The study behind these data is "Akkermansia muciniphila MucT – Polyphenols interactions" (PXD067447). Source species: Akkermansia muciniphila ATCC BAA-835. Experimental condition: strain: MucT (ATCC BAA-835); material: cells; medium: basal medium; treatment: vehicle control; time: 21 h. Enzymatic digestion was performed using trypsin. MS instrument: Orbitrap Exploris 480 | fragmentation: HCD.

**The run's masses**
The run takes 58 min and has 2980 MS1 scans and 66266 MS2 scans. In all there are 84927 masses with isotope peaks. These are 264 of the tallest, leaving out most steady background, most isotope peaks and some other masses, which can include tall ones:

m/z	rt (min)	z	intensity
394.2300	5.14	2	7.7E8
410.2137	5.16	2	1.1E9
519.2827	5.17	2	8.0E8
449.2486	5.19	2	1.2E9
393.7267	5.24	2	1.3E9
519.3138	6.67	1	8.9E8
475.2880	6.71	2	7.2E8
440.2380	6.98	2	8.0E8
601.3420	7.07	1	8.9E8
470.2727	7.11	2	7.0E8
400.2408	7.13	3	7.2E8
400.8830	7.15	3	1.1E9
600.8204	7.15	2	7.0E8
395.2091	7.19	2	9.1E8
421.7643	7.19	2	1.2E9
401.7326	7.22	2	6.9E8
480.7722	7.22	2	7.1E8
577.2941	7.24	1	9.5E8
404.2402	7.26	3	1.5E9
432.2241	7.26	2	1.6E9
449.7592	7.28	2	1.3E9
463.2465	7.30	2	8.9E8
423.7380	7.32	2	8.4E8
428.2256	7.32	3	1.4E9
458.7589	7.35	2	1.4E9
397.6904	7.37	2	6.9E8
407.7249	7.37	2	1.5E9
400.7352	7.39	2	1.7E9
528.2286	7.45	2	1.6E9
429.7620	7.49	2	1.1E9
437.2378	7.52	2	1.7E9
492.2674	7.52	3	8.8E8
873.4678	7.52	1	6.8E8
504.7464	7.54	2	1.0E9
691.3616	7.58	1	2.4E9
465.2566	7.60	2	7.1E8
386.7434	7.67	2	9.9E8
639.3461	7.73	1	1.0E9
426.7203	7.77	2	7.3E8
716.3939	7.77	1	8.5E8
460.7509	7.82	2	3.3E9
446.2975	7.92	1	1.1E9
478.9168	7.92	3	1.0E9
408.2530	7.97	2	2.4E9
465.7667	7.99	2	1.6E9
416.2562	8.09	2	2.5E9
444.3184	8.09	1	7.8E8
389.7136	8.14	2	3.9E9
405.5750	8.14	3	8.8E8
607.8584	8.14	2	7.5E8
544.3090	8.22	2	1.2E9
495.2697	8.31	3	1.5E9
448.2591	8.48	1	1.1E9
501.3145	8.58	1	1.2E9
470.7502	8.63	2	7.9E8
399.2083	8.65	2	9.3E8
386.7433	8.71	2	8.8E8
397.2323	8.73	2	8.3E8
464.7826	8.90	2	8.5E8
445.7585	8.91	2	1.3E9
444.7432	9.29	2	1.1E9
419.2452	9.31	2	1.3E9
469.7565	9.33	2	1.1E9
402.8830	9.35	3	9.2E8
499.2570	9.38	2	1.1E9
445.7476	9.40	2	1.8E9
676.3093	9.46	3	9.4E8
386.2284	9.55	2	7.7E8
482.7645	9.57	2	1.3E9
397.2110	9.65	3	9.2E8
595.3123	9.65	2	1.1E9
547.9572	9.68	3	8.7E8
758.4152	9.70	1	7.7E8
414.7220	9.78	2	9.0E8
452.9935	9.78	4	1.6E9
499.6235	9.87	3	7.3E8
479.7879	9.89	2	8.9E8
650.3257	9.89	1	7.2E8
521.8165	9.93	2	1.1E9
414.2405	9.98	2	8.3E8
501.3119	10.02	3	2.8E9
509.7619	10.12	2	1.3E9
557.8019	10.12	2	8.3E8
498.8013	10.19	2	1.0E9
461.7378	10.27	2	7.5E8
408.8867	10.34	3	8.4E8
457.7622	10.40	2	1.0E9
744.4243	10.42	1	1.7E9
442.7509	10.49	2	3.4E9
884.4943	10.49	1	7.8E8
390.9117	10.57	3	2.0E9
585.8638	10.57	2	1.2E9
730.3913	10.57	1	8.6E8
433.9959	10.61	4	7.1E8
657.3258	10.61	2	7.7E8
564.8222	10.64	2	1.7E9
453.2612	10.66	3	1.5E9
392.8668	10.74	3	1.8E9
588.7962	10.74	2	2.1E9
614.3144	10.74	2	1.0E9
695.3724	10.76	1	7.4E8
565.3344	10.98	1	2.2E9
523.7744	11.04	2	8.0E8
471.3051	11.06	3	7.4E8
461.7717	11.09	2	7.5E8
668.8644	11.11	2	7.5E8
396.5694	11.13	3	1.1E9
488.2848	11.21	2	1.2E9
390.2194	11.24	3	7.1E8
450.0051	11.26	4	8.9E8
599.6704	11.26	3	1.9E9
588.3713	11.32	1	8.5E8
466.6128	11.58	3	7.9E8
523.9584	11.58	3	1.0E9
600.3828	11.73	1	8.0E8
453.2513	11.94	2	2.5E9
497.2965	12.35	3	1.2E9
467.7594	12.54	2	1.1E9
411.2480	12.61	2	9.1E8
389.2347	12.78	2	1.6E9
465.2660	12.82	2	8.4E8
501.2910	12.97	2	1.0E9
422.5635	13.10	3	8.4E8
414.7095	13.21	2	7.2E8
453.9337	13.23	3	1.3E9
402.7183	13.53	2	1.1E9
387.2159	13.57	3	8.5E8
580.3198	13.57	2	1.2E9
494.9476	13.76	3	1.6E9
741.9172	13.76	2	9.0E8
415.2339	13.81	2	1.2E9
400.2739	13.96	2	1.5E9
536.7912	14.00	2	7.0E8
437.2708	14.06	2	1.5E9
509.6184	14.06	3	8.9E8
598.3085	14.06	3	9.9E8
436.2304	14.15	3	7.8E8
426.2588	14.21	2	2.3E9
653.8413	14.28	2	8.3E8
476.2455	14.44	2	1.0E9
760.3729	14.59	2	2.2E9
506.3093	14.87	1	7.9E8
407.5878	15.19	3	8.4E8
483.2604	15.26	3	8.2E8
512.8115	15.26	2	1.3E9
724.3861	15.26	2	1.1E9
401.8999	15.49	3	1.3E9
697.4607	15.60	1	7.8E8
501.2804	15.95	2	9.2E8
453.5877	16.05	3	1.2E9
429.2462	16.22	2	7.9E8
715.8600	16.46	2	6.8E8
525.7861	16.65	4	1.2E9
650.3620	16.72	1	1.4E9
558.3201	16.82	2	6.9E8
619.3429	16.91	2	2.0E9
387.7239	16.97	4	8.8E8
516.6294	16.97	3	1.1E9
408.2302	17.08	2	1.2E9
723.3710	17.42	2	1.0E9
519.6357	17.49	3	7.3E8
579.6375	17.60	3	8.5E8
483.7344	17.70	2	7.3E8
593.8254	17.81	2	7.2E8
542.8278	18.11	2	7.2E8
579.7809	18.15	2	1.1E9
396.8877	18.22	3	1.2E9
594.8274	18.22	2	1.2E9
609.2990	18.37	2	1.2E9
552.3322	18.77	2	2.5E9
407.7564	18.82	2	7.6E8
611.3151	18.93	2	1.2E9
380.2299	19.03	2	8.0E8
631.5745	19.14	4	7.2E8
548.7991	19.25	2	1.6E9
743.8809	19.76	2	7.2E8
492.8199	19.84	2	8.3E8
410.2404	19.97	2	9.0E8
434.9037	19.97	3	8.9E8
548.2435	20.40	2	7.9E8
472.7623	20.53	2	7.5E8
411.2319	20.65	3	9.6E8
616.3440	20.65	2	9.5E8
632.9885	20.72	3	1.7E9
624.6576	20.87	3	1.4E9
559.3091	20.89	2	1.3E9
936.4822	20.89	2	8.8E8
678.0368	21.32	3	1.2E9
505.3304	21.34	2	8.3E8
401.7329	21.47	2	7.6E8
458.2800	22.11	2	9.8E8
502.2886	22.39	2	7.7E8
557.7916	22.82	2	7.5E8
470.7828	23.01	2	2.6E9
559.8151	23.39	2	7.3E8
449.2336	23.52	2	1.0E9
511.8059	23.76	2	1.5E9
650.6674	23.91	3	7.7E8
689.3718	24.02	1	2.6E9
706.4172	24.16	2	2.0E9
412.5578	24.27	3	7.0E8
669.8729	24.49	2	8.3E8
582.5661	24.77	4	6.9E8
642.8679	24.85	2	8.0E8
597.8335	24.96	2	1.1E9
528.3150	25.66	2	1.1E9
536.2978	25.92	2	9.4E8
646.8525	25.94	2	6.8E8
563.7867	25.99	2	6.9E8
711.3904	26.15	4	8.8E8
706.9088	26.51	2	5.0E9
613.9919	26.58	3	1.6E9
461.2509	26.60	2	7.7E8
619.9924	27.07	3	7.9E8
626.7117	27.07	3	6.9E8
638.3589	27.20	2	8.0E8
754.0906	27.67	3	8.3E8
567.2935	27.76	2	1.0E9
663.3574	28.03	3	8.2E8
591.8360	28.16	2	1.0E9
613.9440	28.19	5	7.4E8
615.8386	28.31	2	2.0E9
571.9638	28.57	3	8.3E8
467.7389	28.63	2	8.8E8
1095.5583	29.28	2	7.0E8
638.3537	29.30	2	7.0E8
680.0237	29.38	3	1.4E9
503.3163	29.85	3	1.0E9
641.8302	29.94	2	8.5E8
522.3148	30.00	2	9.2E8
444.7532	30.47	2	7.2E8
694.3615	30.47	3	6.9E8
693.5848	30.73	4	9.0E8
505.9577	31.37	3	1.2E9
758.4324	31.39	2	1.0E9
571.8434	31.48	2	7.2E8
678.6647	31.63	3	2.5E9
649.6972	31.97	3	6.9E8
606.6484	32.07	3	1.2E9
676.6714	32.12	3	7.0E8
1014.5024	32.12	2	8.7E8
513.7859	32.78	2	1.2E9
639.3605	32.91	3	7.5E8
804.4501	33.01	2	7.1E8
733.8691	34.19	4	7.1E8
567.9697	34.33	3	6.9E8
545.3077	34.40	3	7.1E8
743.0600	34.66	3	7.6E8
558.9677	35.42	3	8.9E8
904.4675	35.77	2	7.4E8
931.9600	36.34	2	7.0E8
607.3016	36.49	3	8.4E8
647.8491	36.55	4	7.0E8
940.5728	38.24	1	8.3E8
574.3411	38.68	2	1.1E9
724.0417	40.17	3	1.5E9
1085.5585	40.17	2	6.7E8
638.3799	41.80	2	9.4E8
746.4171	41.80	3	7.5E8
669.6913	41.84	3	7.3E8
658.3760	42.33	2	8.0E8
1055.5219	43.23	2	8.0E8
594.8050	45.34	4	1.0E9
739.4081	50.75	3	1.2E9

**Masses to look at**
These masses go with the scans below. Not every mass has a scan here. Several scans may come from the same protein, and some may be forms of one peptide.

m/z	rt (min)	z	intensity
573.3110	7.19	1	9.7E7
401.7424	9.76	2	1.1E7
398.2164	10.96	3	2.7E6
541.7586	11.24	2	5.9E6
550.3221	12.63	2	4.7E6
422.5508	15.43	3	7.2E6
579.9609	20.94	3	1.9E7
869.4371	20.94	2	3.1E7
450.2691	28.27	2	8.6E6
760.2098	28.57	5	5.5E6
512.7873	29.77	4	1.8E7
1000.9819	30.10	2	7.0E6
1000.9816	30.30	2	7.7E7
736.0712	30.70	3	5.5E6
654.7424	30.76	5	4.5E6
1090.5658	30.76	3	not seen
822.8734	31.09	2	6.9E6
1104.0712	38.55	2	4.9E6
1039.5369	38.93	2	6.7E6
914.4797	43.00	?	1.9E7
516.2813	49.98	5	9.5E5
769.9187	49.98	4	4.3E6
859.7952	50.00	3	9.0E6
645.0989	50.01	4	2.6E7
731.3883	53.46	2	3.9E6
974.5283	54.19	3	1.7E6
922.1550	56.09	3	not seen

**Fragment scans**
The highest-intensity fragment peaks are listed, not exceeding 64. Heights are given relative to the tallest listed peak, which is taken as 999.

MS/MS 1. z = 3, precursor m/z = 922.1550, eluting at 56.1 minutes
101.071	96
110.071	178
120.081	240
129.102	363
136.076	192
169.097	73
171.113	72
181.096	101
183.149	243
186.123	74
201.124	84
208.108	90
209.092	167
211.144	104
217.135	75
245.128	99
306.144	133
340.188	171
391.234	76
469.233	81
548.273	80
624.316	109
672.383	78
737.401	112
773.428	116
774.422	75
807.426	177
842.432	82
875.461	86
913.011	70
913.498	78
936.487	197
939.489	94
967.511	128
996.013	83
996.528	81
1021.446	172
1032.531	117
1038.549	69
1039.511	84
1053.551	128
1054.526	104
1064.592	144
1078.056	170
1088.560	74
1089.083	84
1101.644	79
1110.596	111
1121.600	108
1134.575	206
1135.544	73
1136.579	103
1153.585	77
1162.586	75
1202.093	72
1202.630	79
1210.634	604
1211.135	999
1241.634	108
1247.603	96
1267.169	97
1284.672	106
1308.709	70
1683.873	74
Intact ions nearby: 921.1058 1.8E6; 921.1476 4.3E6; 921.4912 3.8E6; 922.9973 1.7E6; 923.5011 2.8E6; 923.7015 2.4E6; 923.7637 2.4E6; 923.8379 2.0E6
Shortlist:
- LGIDFLDLQTTDNFMPPLRALFAR	90%
What each peak is: 101.071: immonium Q, 120.081: immonium F, 171.113: b2+, 774.422: y13++, 875.461: y15++, 939.489: y16++, 996.013: y17++, 1053.551: y18++

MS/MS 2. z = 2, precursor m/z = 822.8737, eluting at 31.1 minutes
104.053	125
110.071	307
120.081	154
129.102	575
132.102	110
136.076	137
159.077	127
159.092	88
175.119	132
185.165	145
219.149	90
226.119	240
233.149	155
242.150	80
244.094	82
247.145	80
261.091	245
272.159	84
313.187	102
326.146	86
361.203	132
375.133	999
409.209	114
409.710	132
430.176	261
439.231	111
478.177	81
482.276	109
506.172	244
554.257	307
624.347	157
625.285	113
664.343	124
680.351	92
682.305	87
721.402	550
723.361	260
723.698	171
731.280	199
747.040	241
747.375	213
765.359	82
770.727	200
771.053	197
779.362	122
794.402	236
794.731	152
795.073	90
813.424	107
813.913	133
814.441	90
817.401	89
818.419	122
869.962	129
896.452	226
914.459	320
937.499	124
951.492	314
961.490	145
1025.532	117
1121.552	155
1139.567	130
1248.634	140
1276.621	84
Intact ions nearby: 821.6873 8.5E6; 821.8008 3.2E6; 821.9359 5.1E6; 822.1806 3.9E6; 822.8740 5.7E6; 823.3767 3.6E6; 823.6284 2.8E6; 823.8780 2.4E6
Shortlist:
- MENMPQPNNLDAGTI	99%
What each peak is: 104.053: immonium M, 132.102: y1+, 233.149: y2+, 244.094: int DAG, 261.091: b2+, 272.159: y3-H2O+, 326.146: int PNN, 361.203: y4+, 375.133: b3+, 439.231: int PNNL, 478.177: a4+, 506.172: b4+, 554.257: int PNNLD, 664.343: int PQPNNL, 731.280: b6+, 817.401: y8+, 896.452: y9-H2O+, 914.459: y9+, 1121.552: y11-H2O+, 1139.567: y11+

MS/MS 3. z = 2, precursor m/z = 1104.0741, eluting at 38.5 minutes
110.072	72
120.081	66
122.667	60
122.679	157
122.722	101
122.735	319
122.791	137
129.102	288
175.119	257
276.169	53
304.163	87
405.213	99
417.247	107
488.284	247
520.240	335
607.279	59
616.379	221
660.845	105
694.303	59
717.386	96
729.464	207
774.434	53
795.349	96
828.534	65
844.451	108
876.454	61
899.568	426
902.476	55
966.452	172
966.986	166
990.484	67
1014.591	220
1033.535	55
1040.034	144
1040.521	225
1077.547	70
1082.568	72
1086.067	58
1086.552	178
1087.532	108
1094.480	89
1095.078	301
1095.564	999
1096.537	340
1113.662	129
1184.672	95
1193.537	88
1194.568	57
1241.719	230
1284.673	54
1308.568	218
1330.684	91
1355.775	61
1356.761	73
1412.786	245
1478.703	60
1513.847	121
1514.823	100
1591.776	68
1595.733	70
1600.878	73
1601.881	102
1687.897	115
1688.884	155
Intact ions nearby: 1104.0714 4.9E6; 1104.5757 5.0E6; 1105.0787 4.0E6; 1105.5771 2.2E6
Shortlist:
- KFEDSSTGNGAVDAVIKAIER	99%
What each peak is: 120.081: immonium F, 175.119: y1+, 276.169: b2+, 304.163: y2+, 405.213: b3+, 417.247: y3+, 488.284: y4+, 520.240: b4+, 607.279: b5+, 616.379: y5+, 694.303: b6+, 729.464: y6+, 795.349: b7+, 828.534: y7+, 844.451: y17++, 899.568: y8+, 1014.591: y9+, 1040.034: y20++, 1094.480: b11+, 1095.078: precursor-H2O++, 1095.564: precursor-NH3++, 1113.662: y10+, 1193.537: b12+, 1241.719: y12+, 1308.568: b13+, 1355.775: y13+, 1412.786: y14+, 1478.703: b15+, 1513.847: y15+, 1591.776: b16+, 1600.878: y16+, 1601.881: y16+ M+1, 1687.897: y17+

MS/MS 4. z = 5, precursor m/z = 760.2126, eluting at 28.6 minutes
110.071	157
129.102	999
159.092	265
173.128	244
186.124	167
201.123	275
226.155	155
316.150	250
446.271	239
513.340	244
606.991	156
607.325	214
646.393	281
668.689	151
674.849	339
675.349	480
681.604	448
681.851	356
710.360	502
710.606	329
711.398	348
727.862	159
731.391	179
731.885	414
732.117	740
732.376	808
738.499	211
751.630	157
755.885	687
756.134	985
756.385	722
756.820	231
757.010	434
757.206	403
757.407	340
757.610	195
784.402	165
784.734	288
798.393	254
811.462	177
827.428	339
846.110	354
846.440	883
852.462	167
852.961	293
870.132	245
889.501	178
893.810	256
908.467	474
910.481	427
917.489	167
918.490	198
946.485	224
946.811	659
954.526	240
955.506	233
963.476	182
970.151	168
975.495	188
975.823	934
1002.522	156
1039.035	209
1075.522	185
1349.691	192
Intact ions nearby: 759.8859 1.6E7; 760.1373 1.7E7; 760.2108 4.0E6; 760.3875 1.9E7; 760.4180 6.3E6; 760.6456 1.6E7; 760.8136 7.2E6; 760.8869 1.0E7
Shortlist:
- KGTLKGYSVNAASEGKDALGEVTVHVDFGQPKPIVGK	60%
What each peak is: 110.071: immonium H, 129.102: y1-H2O+, 186.124: b2+, 513.340: y5+, 711.398: y13++, 732.376: b15++, 811.462: y15++, 1039.035: b21++

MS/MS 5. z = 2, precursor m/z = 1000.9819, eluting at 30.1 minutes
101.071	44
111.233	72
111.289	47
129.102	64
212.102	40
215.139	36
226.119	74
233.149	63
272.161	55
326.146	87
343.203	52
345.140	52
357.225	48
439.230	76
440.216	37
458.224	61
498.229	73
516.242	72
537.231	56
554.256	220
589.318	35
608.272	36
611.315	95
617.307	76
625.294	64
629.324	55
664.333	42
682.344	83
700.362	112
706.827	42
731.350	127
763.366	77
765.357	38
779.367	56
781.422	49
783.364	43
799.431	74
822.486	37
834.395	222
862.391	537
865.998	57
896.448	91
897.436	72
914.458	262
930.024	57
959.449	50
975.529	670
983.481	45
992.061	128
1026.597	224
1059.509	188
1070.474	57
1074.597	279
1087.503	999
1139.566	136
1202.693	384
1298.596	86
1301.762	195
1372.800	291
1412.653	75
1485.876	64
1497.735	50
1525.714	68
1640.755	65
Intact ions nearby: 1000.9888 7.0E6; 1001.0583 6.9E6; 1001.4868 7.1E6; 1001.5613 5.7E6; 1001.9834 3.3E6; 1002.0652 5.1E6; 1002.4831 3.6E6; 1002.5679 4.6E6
Against scan 2, this peptide measures about 356.22 Da heavier. Recurring here: that scan's y2+, y9+ and y11+. Shifted by that mass: scan 2's b2+ to 617.307 (b5+ here), b3+ to 731.350 (b6+ here), b4+ to 862.391 (b7+ here), b6+ to 1087.503 (b9+ here).
Shortlist:
- SIRMENMPQPNNLDAGTI	99%
What each peak is: 101.071: immonium Q, 212.102: int PN, 215.139: y2-H2O+, 226.119: int PQ, 233.149: y2+, 272.161: y3-H2O+, 326.146: int PNN, 345.140: int DAGT, 357.225: b3+, 439.230: int PNNL, 458.224: y5-H2O+, 554.256: int PNNLD, 589.318: y6+, 617.307: b5+, 625.294: int PNNLDA, 706.827: b12++, 731.350: b6+, 763.366: b13++, 834.395: a7+, 862.391: b7+, 896.448: y9-H2O+, 897.436: y9-NH3+, 914.458: y9+, 959.449: b8+, 1059.509: a9+, 1070.474: b9-NH3+, 1087.503: b9+, 1139.566: y11+, 1298.596: b11+, 1412.653: b12+, 1497.735: a13+, 1525.714: b13+, 1640.755: b14+

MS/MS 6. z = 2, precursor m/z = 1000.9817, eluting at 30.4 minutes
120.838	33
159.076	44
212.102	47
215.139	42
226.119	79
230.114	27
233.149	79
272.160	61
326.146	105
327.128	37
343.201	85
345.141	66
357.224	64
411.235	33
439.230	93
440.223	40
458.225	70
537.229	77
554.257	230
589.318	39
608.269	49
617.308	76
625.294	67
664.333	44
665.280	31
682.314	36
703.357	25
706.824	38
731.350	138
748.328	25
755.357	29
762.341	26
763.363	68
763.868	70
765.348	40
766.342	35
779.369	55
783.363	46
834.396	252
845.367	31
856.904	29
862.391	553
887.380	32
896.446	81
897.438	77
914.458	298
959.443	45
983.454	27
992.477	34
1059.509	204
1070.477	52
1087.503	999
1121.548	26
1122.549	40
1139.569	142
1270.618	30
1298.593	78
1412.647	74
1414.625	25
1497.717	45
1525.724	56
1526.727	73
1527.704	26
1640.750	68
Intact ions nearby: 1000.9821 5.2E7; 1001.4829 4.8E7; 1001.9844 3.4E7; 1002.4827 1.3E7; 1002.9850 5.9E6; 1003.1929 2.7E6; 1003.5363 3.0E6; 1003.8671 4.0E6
Same precursor as scan 5 and at about the same time. Shared peaks include scan 5's b12++, b13+, b13++, b14+, y2+, y6+, y9+ and y11+.
Shortlist:
- SIRMENMPQPNNLDAGTI	99%
What each peak is: 159.076: int GT, 212.102: int PN, 215.139: y2-H2O+, 226.119: int PQ, 230.114: int AGT, 233.149: y2+, 272.160: y3-H2O+, 326.146: int PNN, 343.201: y4-H2O+, 345.141: int DAGT, 357.224: b3+, 439.230: int PNNL, 458.225: y5-H2O+, 554.257: int PNNLD, 589.318: y6+, 617.308: b5+, 625.294: int PNNLDA, 703.357: y7+, 706.824: b12++, 731.350: b6+, 763.363: b13++, 763.868: b13++ M+1, 834.396: a7+, 845.367: b7-NH3+, 862.391: b7+, 896.446: y9-H2O+, 897.438: y9-NH3+, 914.458: y9+, 959.443: b8+, 1059.509: a9+, 1070.477: b9-NH3+, 1087.503: b9+, 1121.548: y11-H2O+, 1122.549: y11-NH3+, 1139.569: y11+, 1270.618: y12+, 1298.593: b11+, 1412.647: b12+, 1525.724: b13+, 1526.727: b13+ M+1, 1640.750: b14+

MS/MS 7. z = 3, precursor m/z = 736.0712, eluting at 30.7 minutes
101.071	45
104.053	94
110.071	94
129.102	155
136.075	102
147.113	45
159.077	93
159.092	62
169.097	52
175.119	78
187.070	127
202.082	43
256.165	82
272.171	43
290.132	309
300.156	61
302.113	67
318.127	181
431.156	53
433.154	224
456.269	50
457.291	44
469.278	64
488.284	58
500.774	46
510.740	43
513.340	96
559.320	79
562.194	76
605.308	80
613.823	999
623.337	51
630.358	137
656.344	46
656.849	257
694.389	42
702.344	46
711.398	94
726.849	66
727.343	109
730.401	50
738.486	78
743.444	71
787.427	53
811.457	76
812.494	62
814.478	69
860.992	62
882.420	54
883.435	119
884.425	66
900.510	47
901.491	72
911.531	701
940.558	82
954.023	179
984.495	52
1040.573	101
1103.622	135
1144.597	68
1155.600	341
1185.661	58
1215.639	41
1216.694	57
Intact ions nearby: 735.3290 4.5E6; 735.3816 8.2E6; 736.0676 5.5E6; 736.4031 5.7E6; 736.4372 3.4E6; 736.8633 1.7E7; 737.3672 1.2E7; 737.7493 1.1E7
Shortlist:
- DALGEVTVHVDFGQPKPIVGK	90%
What each peak is: 101.071: immonium Q, 110.071: immonium H, 129.102: y1-H2O+, 147.113: y1+, 159.077: a2+, 187.070: b2+, 300.156: b3+, 513.340: y5+, 711.398: y13++, 738.486: y7+, 811.457: y15++, 860.992: y16++, 954.023: y18++, 1185.661: y11+
Apparently also in the isolation window: MWDEPALAAAQAAK [z=2] - 318.127: b2+, 433.154: b3+, 488.284: y5+, 559.320: y6+, 562.194: b4+, 630.358: y7+, 743.444: y8+, 814.478: y9+, 911.531: y10+, 1040.573: y11+, 1155.600: y12+

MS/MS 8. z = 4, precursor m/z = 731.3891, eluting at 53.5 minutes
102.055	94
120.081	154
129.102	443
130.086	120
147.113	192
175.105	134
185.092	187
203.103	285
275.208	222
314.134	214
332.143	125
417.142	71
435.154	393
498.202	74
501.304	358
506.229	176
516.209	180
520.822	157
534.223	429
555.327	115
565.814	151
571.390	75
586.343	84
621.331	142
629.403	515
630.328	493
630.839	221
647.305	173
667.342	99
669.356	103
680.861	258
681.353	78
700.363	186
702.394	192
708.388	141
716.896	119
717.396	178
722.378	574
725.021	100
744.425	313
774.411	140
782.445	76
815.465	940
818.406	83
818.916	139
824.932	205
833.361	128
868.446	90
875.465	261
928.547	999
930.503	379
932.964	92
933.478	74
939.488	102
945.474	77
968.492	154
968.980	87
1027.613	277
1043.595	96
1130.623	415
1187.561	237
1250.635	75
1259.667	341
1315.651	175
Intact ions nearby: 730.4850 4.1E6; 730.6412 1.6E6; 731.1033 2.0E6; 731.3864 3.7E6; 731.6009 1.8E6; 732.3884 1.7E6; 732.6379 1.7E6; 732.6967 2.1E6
Shortlist:
- RLGIDFLDLQTTDNFMPPLRALFAR with an M+2 precursor	70%
- RLGIDFLDLQ[Deamidated]TTDNFMPPLRALFAR with an M+1 precursor	15%
What each peak is under the best match: 120.081: immonium F, 520.822: y9++, 555.327: b5+, 586.343: y10++, 702.394: b6+, 708.388: y12-NH3++, 716.896: y12++, 717.396: y12++ M+1, 774.411: y13++, 815.465: b7+, 824.932: y14++, 875.465: y15++, 930.503: b8+, 939.488: y16++, 1043.595: b9+

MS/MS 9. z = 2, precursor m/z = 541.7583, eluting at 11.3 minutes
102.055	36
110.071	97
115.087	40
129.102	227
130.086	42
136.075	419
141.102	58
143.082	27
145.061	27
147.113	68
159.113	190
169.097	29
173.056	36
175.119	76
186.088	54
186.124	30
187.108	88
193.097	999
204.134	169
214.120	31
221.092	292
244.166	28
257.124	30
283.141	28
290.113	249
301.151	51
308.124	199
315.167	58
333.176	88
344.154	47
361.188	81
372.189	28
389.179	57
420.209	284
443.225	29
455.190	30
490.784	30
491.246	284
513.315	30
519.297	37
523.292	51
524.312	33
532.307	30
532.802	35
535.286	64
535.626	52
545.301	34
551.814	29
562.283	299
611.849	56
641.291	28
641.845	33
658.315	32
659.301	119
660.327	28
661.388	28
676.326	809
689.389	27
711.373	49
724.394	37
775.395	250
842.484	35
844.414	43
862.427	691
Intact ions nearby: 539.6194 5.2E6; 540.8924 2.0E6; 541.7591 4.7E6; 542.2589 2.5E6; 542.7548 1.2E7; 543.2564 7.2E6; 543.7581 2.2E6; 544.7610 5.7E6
Shortlist:
- GYSVNAASEGK	99%
What each peak is: 102.055: immonium E, 115.087: int AA-CO, 129.102: y1-H2O+, 130.086: y1-NH3+, 136.075: immonium Y, 143.082: int AA, 147.113: y1+, 186.088: int NA, 186.124: y2-H2O+, 187.108: y2-NH3+, 193.097: a2+, 204.134: y2+, 214.120: int VN, 221.092: b2+, 257.124: int NAA, 283.141: int SVN-H2O, 290.113: b3-H2O+, 301.151: int SVN, 308.124: b3+, 315.167: y3-H2O+, 333.176: y3+, 344.154: int NAAS, 372.189: int SVNA, 389.179: b4-H2O+, 420.209: y4+, 491.246: y5+, 562.283: y6+, 658.315: y7-H2O+, 659.301: y7-NH3+, 676.326: y7+, 775.395: y8+, 844.414: y9-H2O+, 862.427: y9+

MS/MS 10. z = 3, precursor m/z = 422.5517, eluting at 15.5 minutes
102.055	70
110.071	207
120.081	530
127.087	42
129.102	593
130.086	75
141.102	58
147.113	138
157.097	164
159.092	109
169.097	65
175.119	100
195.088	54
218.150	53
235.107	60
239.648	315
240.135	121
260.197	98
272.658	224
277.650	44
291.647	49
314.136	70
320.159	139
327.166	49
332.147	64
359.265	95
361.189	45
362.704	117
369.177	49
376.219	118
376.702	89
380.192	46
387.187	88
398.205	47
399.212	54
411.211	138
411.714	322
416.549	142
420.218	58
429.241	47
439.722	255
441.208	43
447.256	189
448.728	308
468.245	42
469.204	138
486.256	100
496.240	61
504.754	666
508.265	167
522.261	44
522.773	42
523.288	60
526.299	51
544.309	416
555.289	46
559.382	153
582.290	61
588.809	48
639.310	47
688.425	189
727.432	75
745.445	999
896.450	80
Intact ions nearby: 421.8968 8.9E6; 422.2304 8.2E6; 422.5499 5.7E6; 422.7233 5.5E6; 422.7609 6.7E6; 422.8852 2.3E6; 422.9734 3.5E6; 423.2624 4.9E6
Shortlist:
- EKWTQDFRR	99%
What each peak is: 102.055: a1+, 120.081: immonium F, 159.092: immonium W, 175.119: y1+, 239.648: y3++, 240.135: b2-H2O+, 361.189: y5++, 411.714: y6++, 416.549: precursor-H2O+++, 496.240: y7-NH3++, 504.754: y7++
Apparently also in the isolation window: HGHHIGLSGFTPAGTAK [z=4] - 147.113: y1+, 195.088: b2+, 218.150: y2+, 332.147: b3+, 376.219: y4+, 447.256: y5+, 469.204: b4+, 544.309: y6+, 582.290: b5+, 639.310: b6+, 896.450: b9+

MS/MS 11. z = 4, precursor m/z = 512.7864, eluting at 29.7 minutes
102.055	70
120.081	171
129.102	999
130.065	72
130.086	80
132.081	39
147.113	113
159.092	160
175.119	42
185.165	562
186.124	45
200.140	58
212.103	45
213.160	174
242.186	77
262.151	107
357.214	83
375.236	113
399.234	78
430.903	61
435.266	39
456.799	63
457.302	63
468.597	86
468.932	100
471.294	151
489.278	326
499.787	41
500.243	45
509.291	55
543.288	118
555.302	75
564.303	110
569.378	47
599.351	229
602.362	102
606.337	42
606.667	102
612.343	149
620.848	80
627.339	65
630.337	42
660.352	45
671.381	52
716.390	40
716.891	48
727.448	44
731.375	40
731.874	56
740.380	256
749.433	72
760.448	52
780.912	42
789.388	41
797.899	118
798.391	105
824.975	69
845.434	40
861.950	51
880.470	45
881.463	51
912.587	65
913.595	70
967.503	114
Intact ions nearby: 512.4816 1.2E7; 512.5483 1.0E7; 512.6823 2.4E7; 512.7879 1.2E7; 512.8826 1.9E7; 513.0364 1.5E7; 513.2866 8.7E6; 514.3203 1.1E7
Shortlist:
- VILKDPETGKSMFLNLSR	99%
What each peak is: 102.055: immonium E, 120.081: immonium F, 175.119: y1+, 185.165: a2+, 213.160: b2+, 262.151: y2+, 357.214: int LKD, 375.236: y3+, 489.278: y4+, 602.362: y5+, 627.339: y11++, 731.375: y13-H2O++, 731.874: y13-NH3++, 740.380: y13++, 749.433: y6+, 789.388: y14-NH3++, 797.899: y14++, 861.950: y15++, 880.470: y7+, 967.503: y8+

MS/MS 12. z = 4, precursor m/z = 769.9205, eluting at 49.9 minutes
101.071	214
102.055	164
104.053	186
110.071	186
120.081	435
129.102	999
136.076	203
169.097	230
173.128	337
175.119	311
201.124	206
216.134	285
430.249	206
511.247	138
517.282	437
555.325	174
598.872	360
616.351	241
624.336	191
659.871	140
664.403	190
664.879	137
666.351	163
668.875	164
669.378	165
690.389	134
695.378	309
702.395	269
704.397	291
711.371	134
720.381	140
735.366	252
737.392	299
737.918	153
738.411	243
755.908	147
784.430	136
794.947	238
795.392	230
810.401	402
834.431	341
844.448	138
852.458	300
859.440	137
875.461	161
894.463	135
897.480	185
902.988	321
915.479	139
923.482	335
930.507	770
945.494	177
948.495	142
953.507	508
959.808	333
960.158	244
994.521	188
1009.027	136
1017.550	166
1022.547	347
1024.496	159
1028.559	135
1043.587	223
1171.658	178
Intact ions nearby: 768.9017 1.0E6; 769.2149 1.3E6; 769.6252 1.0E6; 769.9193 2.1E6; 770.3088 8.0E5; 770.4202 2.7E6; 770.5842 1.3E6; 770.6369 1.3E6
Shortlist:
- RLGIDFLDLQTTDNFMPPLRALFARR	90%
What each peak is: 101.071: immonium Q, 104.053: immonium M, 120.081: immonium F, 175.119: y1+, 555.325: b5+, 598.872: y10++, 664.403: y11++, 702.395: b6+, 737.918: y12++, 794.947: y13++, 852.458: y14++, 875.461: b15++, 894.463: y15-NH3++, 902.988: y15++, 930.507: b8+, 953.507: y16++, 1009.027: y17-NH3++, 1017.550: y17++, 1043.587: b9+, 1171.658: b10+

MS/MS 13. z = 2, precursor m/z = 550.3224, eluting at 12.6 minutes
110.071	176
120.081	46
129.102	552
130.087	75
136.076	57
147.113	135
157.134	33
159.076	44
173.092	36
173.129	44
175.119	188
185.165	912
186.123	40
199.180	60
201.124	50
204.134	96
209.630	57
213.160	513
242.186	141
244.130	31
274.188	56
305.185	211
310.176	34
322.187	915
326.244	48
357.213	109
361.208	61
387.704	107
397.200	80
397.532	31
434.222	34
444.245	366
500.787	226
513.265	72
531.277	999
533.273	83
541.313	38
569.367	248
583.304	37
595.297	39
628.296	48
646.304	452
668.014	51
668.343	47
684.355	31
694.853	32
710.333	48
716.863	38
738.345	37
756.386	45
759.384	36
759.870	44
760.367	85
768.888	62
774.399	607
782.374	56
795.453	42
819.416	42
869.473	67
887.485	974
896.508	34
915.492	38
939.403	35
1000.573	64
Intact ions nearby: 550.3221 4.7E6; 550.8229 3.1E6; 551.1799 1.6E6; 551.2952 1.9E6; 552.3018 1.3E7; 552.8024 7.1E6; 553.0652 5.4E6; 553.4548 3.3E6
Shortlist:
- VILKDPETGK	99%
What each peak is: 129.102: y1-H2O+, 130.087: y1-NH3+, 147.113: y1+, 159.076: int TG, 185.165: a2+, 186.123: y2-H2O+, 204.134: y2+, 213.160: b2+, 242.186: int LK, 244.130: int KD, 305.185: y3+, 326.244: b3+, 357.213: int LKD, 387.704: y7++, 434.222: y4+, 444.245: y8++, 500.787: y9++, 513.265: y5-H2O+, 531.277: y5+, 541.313: precursor-H2O++, 569.367: b5+, 628.296: y6-H2O+, 646.304: y6+, 756.386: y7-H2O+, 774.399: y7+, 795.453: b7+, 869.473: y8-H2O+, 887.485: y8+, 896.508: b8+, 1000.573: y9+

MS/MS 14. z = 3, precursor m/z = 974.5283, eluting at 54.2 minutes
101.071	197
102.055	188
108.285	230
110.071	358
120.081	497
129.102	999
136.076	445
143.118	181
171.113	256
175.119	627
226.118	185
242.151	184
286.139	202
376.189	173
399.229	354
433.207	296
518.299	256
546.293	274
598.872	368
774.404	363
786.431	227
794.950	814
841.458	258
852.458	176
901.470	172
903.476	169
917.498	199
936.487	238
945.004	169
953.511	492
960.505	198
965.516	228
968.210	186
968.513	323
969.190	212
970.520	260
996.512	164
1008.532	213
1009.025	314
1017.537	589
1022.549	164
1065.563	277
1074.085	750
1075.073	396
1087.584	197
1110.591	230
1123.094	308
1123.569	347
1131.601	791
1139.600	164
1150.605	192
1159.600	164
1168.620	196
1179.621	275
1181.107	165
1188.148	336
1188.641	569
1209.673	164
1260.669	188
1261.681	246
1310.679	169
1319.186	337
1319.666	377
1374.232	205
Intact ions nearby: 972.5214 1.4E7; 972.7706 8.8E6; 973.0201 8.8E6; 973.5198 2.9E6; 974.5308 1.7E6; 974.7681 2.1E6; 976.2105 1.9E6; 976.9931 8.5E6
Shortlist:
- LGIDFLDLQTTDNFMPPLRALFARR with an M+1 precursor	99%
What each peak is: 101.071: immonium Q, 120.081: immonium F, 143.118: a2+, 171.113: b2+, 175.119: y1+, 242.151: int LQ, 286.139: int GID, 376.189: int IDF, 399.229: b4+, 433.207: int GIDF, 518.299: a5+, 546.293: b5+, 598.872: y10++, 774.404: b7+, 786.431: y13-NH3++, 794.950: y13++, 852.458: y14++, 945.004: y16-NH3++, 953.511: y16++, 968.513: precursor-NH3+++, 1008.532: y17-H2O++, 1009.025: y17-NH3++, 1017.537: y17++, 1065.563: y18-NH3++, 1074.085: y18++, 1123.094: y19-NH3++, 1131.601: y19++, 1179.621: y20-NH3++, 1188.148: y20++, 1188.641: y20++ M+1, 1261.681: y21++, 1310.679: y22-NH3++, 1319.186: y22++

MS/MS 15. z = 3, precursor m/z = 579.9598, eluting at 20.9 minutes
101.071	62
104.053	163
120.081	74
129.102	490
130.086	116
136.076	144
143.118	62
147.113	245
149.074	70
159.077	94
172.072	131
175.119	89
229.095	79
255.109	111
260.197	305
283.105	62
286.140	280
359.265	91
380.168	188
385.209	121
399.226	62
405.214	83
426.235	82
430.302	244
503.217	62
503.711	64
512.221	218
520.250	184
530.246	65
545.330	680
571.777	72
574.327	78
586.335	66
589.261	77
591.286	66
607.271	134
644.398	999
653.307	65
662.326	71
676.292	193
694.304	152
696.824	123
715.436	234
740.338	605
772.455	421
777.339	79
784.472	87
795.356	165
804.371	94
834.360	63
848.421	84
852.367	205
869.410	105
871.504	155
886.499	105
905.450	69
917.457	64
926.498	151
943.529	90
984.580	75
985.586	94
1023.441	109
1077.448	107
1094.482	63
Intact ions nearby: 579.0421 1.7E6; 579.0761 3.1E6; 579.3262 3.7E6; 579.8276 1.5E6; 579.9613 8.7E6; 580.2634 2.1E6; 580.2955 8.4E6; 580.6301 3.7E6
Relative to scan 3, the neutral mass is about 469.28 Da lighter. The peaks in common include scan 3's b3+, b5+, b6+, b7+ and b11+. Moved by the same mass: scan 3's y7+ to 359.265 (y3+ here), y8+ to 430.302 (y4+ here), y10+ to 644.398 (y6+ here), y12+ to 772.455 (y8+ here), y13+ to 886.499 (y9+ here).
Shortlist:
- KFEDSSTGNGAVDAVIK	99%
What each peak is: 120.081: immonium F, 129.102: y1-H2O+, 130.086: y1-NH3+, 147.113: y1+, 159.077: int TG, 172.072: int GN, 229.095: int GNG, 260.197: y2+, 286.140: int AVD, 359.265: y3+, 385.209: int VDAV, 399.226: int DAVI, 405.214: b3+, 430.302: y4+, 503.217: b4-NH3+, 503.711: b10-NH3++, 512.221: b10++, 545.330: y5+, 589.261: b5-H2O+, 607.271: b5+, 644.398: y6+, 676.292: b6-H2O+, 694.304: b6+, 715.436: y7+, 772.455: y8+, 777.339: b7-H2O+, 795.356: b7+, 834.360: b8-H2O+, 852.367: b8+, 886.499: y9+, 926.498: y10-NH3+, 943.529: y10+, 1023.441: b10+, 1077.448: b11-NH3+, 1094.482: b11+

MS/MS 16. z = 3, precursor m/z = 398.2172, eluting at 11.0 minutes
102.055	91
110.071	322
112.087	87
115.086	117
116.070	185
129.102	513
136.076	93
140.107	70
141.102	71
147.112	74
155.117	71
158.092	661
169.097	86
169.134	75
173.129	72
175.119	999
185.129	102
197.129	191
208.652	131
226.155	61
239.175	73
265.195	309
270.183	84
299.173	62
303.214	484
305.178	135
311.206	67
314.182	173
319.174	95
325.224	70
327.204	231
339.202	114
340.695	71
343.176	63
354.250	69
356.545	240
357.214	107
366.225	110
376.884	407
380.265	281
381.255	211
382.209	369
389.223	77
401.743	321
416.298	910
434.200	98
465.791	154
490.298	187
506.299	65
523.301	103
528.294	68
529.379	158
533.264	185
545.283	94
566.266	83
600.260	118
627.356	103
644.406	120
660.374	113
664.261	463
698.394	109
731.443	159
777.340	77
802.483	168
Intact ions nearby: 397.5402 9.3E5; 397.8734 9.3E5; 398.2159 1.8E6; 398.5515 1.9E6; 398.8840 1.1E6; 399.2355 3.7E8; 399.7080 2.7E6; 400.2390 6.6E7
Shortlist:
- M[Oxidation]DKASDILKR	99%
What each peak is: 112.087: immonium R-NH3, 158.092: y1-NH3+, 175.119: y1+, 208.652: y3++, 265.195: y4++, 303.214: y2+, 357.214: y6-H2O++, 366.225: y6++, 376.884: precursor-CH4SO+++, 401.743: y7++, 416.298: y3+, 465.791: y8++, 523.301: y9++, 529.379: y4+, 600.260: b6-CH4SO+, 644.406: y5+, 664.261: b6+, 731.443: y6+, 777.340: b7+, 802.483: y7+

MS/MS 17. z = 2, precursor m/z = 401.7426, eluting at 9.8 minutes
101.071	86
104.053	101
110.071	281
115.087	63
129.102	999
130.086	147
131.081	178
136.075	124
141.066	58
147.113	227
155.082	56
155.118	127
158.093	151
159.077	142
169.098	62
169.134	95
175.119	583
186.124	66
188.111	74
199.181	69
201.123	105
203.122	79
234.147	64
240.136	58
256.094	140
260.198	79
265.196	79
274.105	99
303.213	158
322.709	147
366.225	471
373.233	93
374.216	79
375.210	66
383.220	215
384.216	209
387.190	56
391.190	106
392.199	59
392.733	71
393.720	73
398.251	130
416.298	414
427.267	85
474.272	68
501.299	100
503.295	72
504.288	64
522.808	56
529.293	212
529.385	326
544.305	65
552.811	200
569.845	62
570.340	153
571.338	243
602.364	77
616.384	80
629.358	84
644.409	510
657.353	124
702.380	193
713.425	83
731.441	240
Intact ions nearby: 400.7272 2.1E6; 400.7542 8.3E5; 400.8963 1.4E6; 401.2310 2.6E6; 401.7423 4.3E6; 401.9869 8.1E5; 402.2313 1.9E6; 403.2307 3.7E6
Relative to scan 16, the neutral mass is about 390.16 Da lighter. The peaks in common include scan 16's y1+, y2+, y3+, y4+, y4++, y5+, y6+ and y6++. Moved by the same mass: scan 16's b6+ to 274.105 (b3+ here), b7+ to 387.190 (b4+ here).
Shortlist:
- ASDILKR	99%
What each peak is: 131.081: a2+, 141.066: b2-H2O+, 158.093: y1-NH3+, 159.077: b2+, 175.119: y1+, 256.094: b3-H2O+, 265.196: y4++, 274.105: b3+, 303.213: y2+, 322.709: y5++, 366.225: y6++, 387.190: b4+, 392.733: precursor-H2O++, 416.298: y3+, 529.385: y4+, 644.409: y5+, 713.425: y6-H2O+, 731.441: y6+

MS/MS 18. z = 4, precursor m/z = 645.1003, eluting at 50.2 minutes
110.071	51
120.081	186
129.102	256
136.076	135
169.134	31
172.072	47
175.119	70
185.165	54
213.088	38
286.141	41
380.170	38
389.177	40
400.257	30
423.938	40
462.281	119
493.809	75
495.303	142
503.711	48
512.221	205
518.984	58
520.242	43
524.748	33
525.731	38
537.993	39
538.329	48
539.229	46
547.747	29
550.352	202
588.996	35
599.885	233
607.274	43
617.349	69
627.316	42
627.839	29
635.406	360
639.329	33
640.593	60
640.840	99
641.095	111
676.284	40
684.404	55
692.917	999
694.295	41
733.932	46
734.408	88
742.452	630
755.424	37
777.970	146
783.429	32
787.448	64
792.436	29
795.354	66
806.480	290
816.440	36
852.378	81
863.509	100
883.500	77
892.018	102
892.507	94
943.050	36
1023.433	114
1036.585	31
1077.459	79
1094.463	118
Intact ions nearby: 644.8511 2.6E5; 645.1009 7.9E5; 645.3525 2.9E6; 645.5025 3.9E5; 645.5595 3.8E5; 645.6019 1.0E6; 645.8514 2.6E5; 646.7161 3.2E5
Compared with scan 3, the neutral mass is about 370.24 Da heavier. Recurring here: that scan's b4+, b5+, b6+, b7+, b11+ and y1+.
Shortlist:
- KFEDSSTGNGAVDAVIKAIERITR	99%
What each peak is: 120.081: immonium F, 172.072: int GN, 175.119: y1+, 286.141: int AVD, 389.177: b7-H2O++, 400.257: y10+++, 423.938: y11+++, 462.281: y12+++, 493.809: y8++, 495.303: y13+++, 503.711: b10-NH3++, 512.221: b10++, 518.984: y14+++, 520.242: b4+, 537.993: y15+++, 538.329: y15+++ M+1, 539.229: b11-NH3++, 547.747: b11++, 550.352: y9++, 599.885: y10++, 607.274: b5+, 635.406: y11++, 640.593: precursor-H2O++++, 640.840: precursor-NH3++++, 641.095: precursor-NH3++++ M+1, 676.284: b6-H2O+, 684.404: y12-NH3++, 692.917: y12++, 694.295: b6+, 733.932: y13-NH3++, 742.452: y13++, 777.970: y14++, 795.354: b7+, 806.480: y15++, 852.378: b8+, 863.509: y16++, 883.500: y17-NH3++, 892.018: y17++, 1023.433: b10+, 1077.459: b11-NH3+, 1094.463: b11+

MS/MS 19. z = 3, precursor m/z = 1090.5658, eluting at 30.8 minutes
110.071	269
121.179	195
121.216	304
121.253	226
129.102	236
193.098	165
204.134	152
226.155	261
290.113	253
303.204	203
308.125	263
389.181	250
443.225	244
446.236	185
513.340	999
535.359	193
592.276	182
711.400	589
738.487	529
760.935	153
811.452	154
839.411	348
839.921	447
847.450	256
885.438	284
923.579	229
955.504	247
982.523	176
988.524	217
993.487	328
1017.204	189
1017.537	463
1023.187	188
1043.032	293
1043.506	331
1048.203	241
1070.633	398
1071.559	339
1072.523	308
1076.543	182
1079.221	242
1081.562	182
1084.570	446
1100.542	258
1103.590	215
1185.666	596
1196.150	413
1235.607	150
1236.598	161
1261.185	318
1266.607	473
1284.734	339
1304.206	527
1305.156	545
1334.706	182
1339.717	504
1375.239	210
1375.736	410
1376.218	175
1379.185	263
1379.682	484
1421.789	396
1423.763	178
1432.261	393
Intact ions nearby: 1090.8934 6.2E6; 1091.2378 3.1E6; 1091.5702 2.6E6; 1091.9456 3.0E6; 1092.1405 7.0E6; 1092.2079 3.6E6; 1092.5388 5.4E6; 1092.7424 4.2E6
Compared with scan 7, the neutral mass is about 1063.48 Da heavier. Recurring here: that scan's y5+, y7+, y11+, y13++ and y15++.
Shortlist:
- GYSVNAASEGKDALGEVTVHVDFGQPKPIVGK	99%
What each peak is: 110.071: immonium H, 129.102: y1-H2O+, 193.098: a2+, 204.134: y2+, 226.155: int PK, 290.113: b3-H2O+, 303.204: y3+, 308.125: b3+, 389.181: b4-H2O+, 513.340: y5+, 535.359: int PKPIV, 592.276: b6+, 711.400: y13++, 738.487: y7+, 760.935: y14++, 811.452: y15++, 923.579: y9+, 993.487: b20++, 1017.204: y30+++, 1017.537: y30+++ M+1, 1043.032: b21++, 1070.633: y10+, 1071.559: y31+++, 1084.570: precursor-H2O+++, 1100.542: b22++, 1103.590: y21++, 1185.666: y11+, 1196.150: y23++, 1266.607: b25++, 1284.734: y12+, 1304.206: y25++, 1339.717: y26++, 1375.239: y27++, 1375.736: y27++ M+1, 1379.185: b27++, 1379.682: b27++ M+1, 1421.789: y13+, 1423.763: y28-NH3++, 1432.261: y28++

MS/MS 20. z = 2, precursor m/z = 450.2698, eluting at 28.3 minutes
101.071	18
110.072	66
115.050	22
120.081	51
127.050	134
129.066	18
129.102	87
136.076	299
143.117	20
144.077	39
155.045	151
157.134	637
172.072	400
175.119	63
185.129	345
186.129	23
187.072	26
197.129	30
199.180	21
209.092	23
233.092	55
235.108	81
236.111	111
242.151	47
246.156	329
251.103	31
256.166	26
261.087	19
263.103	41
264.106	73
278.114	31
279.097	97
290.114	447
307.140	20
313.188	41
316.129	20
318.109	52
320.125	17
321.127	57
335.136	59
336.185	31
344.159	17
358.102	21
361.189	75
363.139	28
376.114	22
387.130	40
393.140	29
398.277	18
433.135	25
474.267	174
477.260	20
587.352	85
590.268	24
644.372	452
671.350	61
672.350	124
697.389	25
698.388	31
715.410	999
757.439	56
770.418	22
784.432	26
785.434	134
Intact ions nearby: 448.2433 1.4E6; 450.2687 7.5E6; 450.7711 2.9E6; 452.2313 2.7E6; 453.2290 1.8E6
Shortlist:
- ALAGLLDAR	99%
What each peak is: 101.071: int AG-CO, 129.066: int AG, 157.134: a2+, 175.119: y1+, 185.129: b2+, 187.072: int DA, 242.151: int LAG, 246.156: y2+, 256.166: b3+, 313.188: b4+, 344.159: y3-NH3+, 474.267: y4+, 587.352: y5+, 644.372: y6+, 698.388: y7-NH3+, 715.410: y7+

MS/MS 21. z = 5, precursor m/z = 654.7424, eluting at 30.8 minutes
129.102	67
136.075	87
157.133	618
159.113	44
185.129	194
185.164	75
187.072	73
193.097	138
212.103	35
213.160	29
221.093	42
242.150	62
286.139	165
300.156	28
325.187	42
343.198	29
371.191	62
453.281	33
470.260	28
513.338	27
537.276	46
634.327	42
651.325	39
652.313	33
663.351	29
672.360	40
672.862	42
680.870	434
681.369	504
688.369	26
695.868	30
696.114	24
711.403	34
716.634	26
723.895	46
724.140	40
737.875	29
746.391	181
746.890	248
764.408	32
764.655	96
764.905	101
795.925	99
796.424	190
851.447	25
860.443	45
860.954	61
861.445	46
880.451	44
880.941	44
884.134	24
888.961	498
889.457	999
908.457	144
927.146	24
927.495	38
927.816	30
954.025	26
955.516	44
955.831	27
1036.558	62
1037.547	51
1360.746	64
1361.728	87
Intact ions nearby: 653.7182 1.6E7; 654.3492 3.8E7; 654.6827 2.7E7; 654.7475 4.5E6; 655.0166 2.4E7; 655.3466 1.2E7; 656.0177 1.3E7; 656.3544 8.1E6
Relative to scan 7, this peptide measures about 1063.48 Da heavier. Shared peaks include scan 7's y5+, y13++ and y18++.
Shortlist:
- GYSVNAASEGKDALGEVTVHVDFGQPKPIVGK	60%
What each peak is: 129.102: y1-H2O+, 136.075: immonium Y, 193.097: a2+, 221.093: b2+, 513.338: y5+, 651.325: precursor-NH3^5, 711.403: y13++, 954.025: y18++

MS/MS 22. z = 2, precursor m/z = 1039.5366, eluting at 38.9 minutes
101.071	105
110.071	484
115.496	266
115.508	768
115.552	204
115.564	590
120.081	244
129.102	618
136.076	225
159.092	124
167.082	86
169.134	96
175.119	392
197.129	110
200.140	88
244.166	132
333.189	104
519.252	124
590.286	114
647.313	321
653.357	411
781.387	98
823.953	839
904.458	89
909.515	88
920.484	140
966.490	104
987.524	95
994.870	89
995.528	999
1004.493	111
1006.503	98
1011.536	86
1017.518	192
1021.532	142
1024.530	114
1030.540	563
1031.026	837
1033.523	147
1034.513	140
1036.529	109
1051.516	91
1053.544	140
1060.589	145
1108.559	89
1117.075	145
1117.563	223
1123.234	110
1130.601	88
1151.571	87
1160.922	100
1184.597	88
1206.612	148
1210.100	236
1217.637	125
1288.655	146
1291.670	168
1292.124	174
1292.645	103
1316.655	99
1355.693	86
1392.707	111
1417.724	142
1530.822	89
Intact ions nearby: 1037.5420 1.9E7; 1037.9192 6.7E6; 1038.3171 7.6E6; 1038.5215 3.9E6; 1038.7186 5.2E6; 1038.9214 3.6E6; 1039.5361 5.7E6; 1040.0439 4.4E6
Shortlist:
- GASTDVIEASARAYLNAVNR	60%
What each peak is: 101.071: a2+, 136.076: immonium Y, 175.119: y1+, 653.357: y12++, 823.953: y15++, 920.484: y8+, 966.490: y18-H2O++, 1030.540: precursor-H2O++, 1031.026: precursor-NH3++, 1130.601: y10-NH3+, 1217.637: y11-NH3+, 1288.655: y12-NH3+, 1417.724: y13-NH3+, 1530.822: y14-NH3+

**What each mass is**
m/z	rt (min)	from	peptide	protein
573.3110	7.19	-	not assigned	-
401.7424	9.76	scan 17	ASDILKR	DUF58 domain-containing protein (B2UMP2)
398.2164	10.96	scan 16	M[Oxidation]DKASDILKR	DUF58 domain-containing protein (B2UMP2)
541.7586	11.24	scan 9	GYSVNAASEGK	leuA
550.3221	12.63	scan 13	VILKDPETGK	DUF58 domain-containing protein (B2UMP2)
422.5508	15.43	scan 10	EKWTQDFRR	DUF58 domain-containing protein (B2UMP2)
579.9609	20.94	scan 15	KFEDSSTGNGAVDAVIK	leuA
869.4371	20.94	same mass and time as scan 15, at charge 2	KFEDSSTGNGAVDAVIK	leuA
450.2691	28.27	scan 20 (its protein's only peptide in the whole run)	ALAGLLDAR	Amuc_0430 (rests on one peptide)
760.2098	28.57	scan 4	KGTLKGYSVNAASEGKDALGEVTVHVDFGQPKPIVGK (uncertain)	leuA, if the peptide is right
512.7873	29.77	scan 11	VILKDPETGKSMFLNLSR	DUF58 domain-containing protein (B2UMP2)
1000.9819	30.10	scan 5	SIRMENMPQPNNLDAGTI	leuA
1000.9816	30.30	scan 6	SIRMENMPQPNNLDAGTI	leuA
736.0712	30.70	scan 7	DALGEVTVHVDFGQPKPIVGK	leuA
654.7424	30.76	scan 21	GYSVNAASEGKDALGEVTVHVDFGQPKPIVGK (uncertain)	leuA, if the peptide is right
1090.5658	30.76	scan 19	GYSVNAASEGKDALGEVTVHVDFGQPKPIVGK	leuA
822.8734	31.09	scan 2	MENMPQPNNLDAGTI	leuA
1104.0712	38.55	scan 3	KFEDSSTGNGAVDAVIKAIER	leuA
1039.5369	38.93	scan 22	GASTDVIEASARAYLNAVNR (uncertain)	leuA, if the peptide is right
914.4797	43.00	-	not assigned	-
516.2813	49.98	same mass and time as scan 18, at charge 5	KFEDSSTGNGAVDAVIKAIERITR	leuA
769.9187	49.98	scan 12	RLGIDFLDLQTTDNFMPPLRALFARR	DUF58 domain-containing protein (B2UMP2)
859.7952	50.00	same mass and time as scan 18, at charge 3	KFEDSSTGNGAVDAVIKAIERITR	leuA
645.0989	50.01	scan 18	KFEDSSTGNGAVDAVIKAIERITR	leuA
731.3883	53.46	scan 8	RLGIDFLDLQTTDNFMPPLRALFAR with an M+2 precursor (uncertain)	DUF58 domain-containing protein (B2UMP2)
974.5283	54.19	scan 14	LGIDFLDLQTTDNFMPPLRALFARR with an M+1 precursor	DUF58 domain-containing protein (B2UMP2)
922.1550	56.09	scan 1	LGIDFLDLQTTDNFMPPLRALFAR	DUF58 domain-containing protein (B2UMP2)

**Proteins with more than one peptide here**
- Scans 1, 8, 10, 11, 12, 13, 14, 16 and 17: 9 peptides of DUF58 domain-containing protein (Amuc_1780, B2UMP2). These scans cover residues 1-10, 224-241 and 257-290 of its 296 residues.
- Scans 2, 3, 5, 6, 7, 9, 15, 18 and 19: 8 peptides of 2-isopropylmalate synthase (leuA, B2ULC1). These scans cover residues 419-442, 449-480 and 501-518 of its 518 residues. Scans 4, 21 and 22 may belong here too.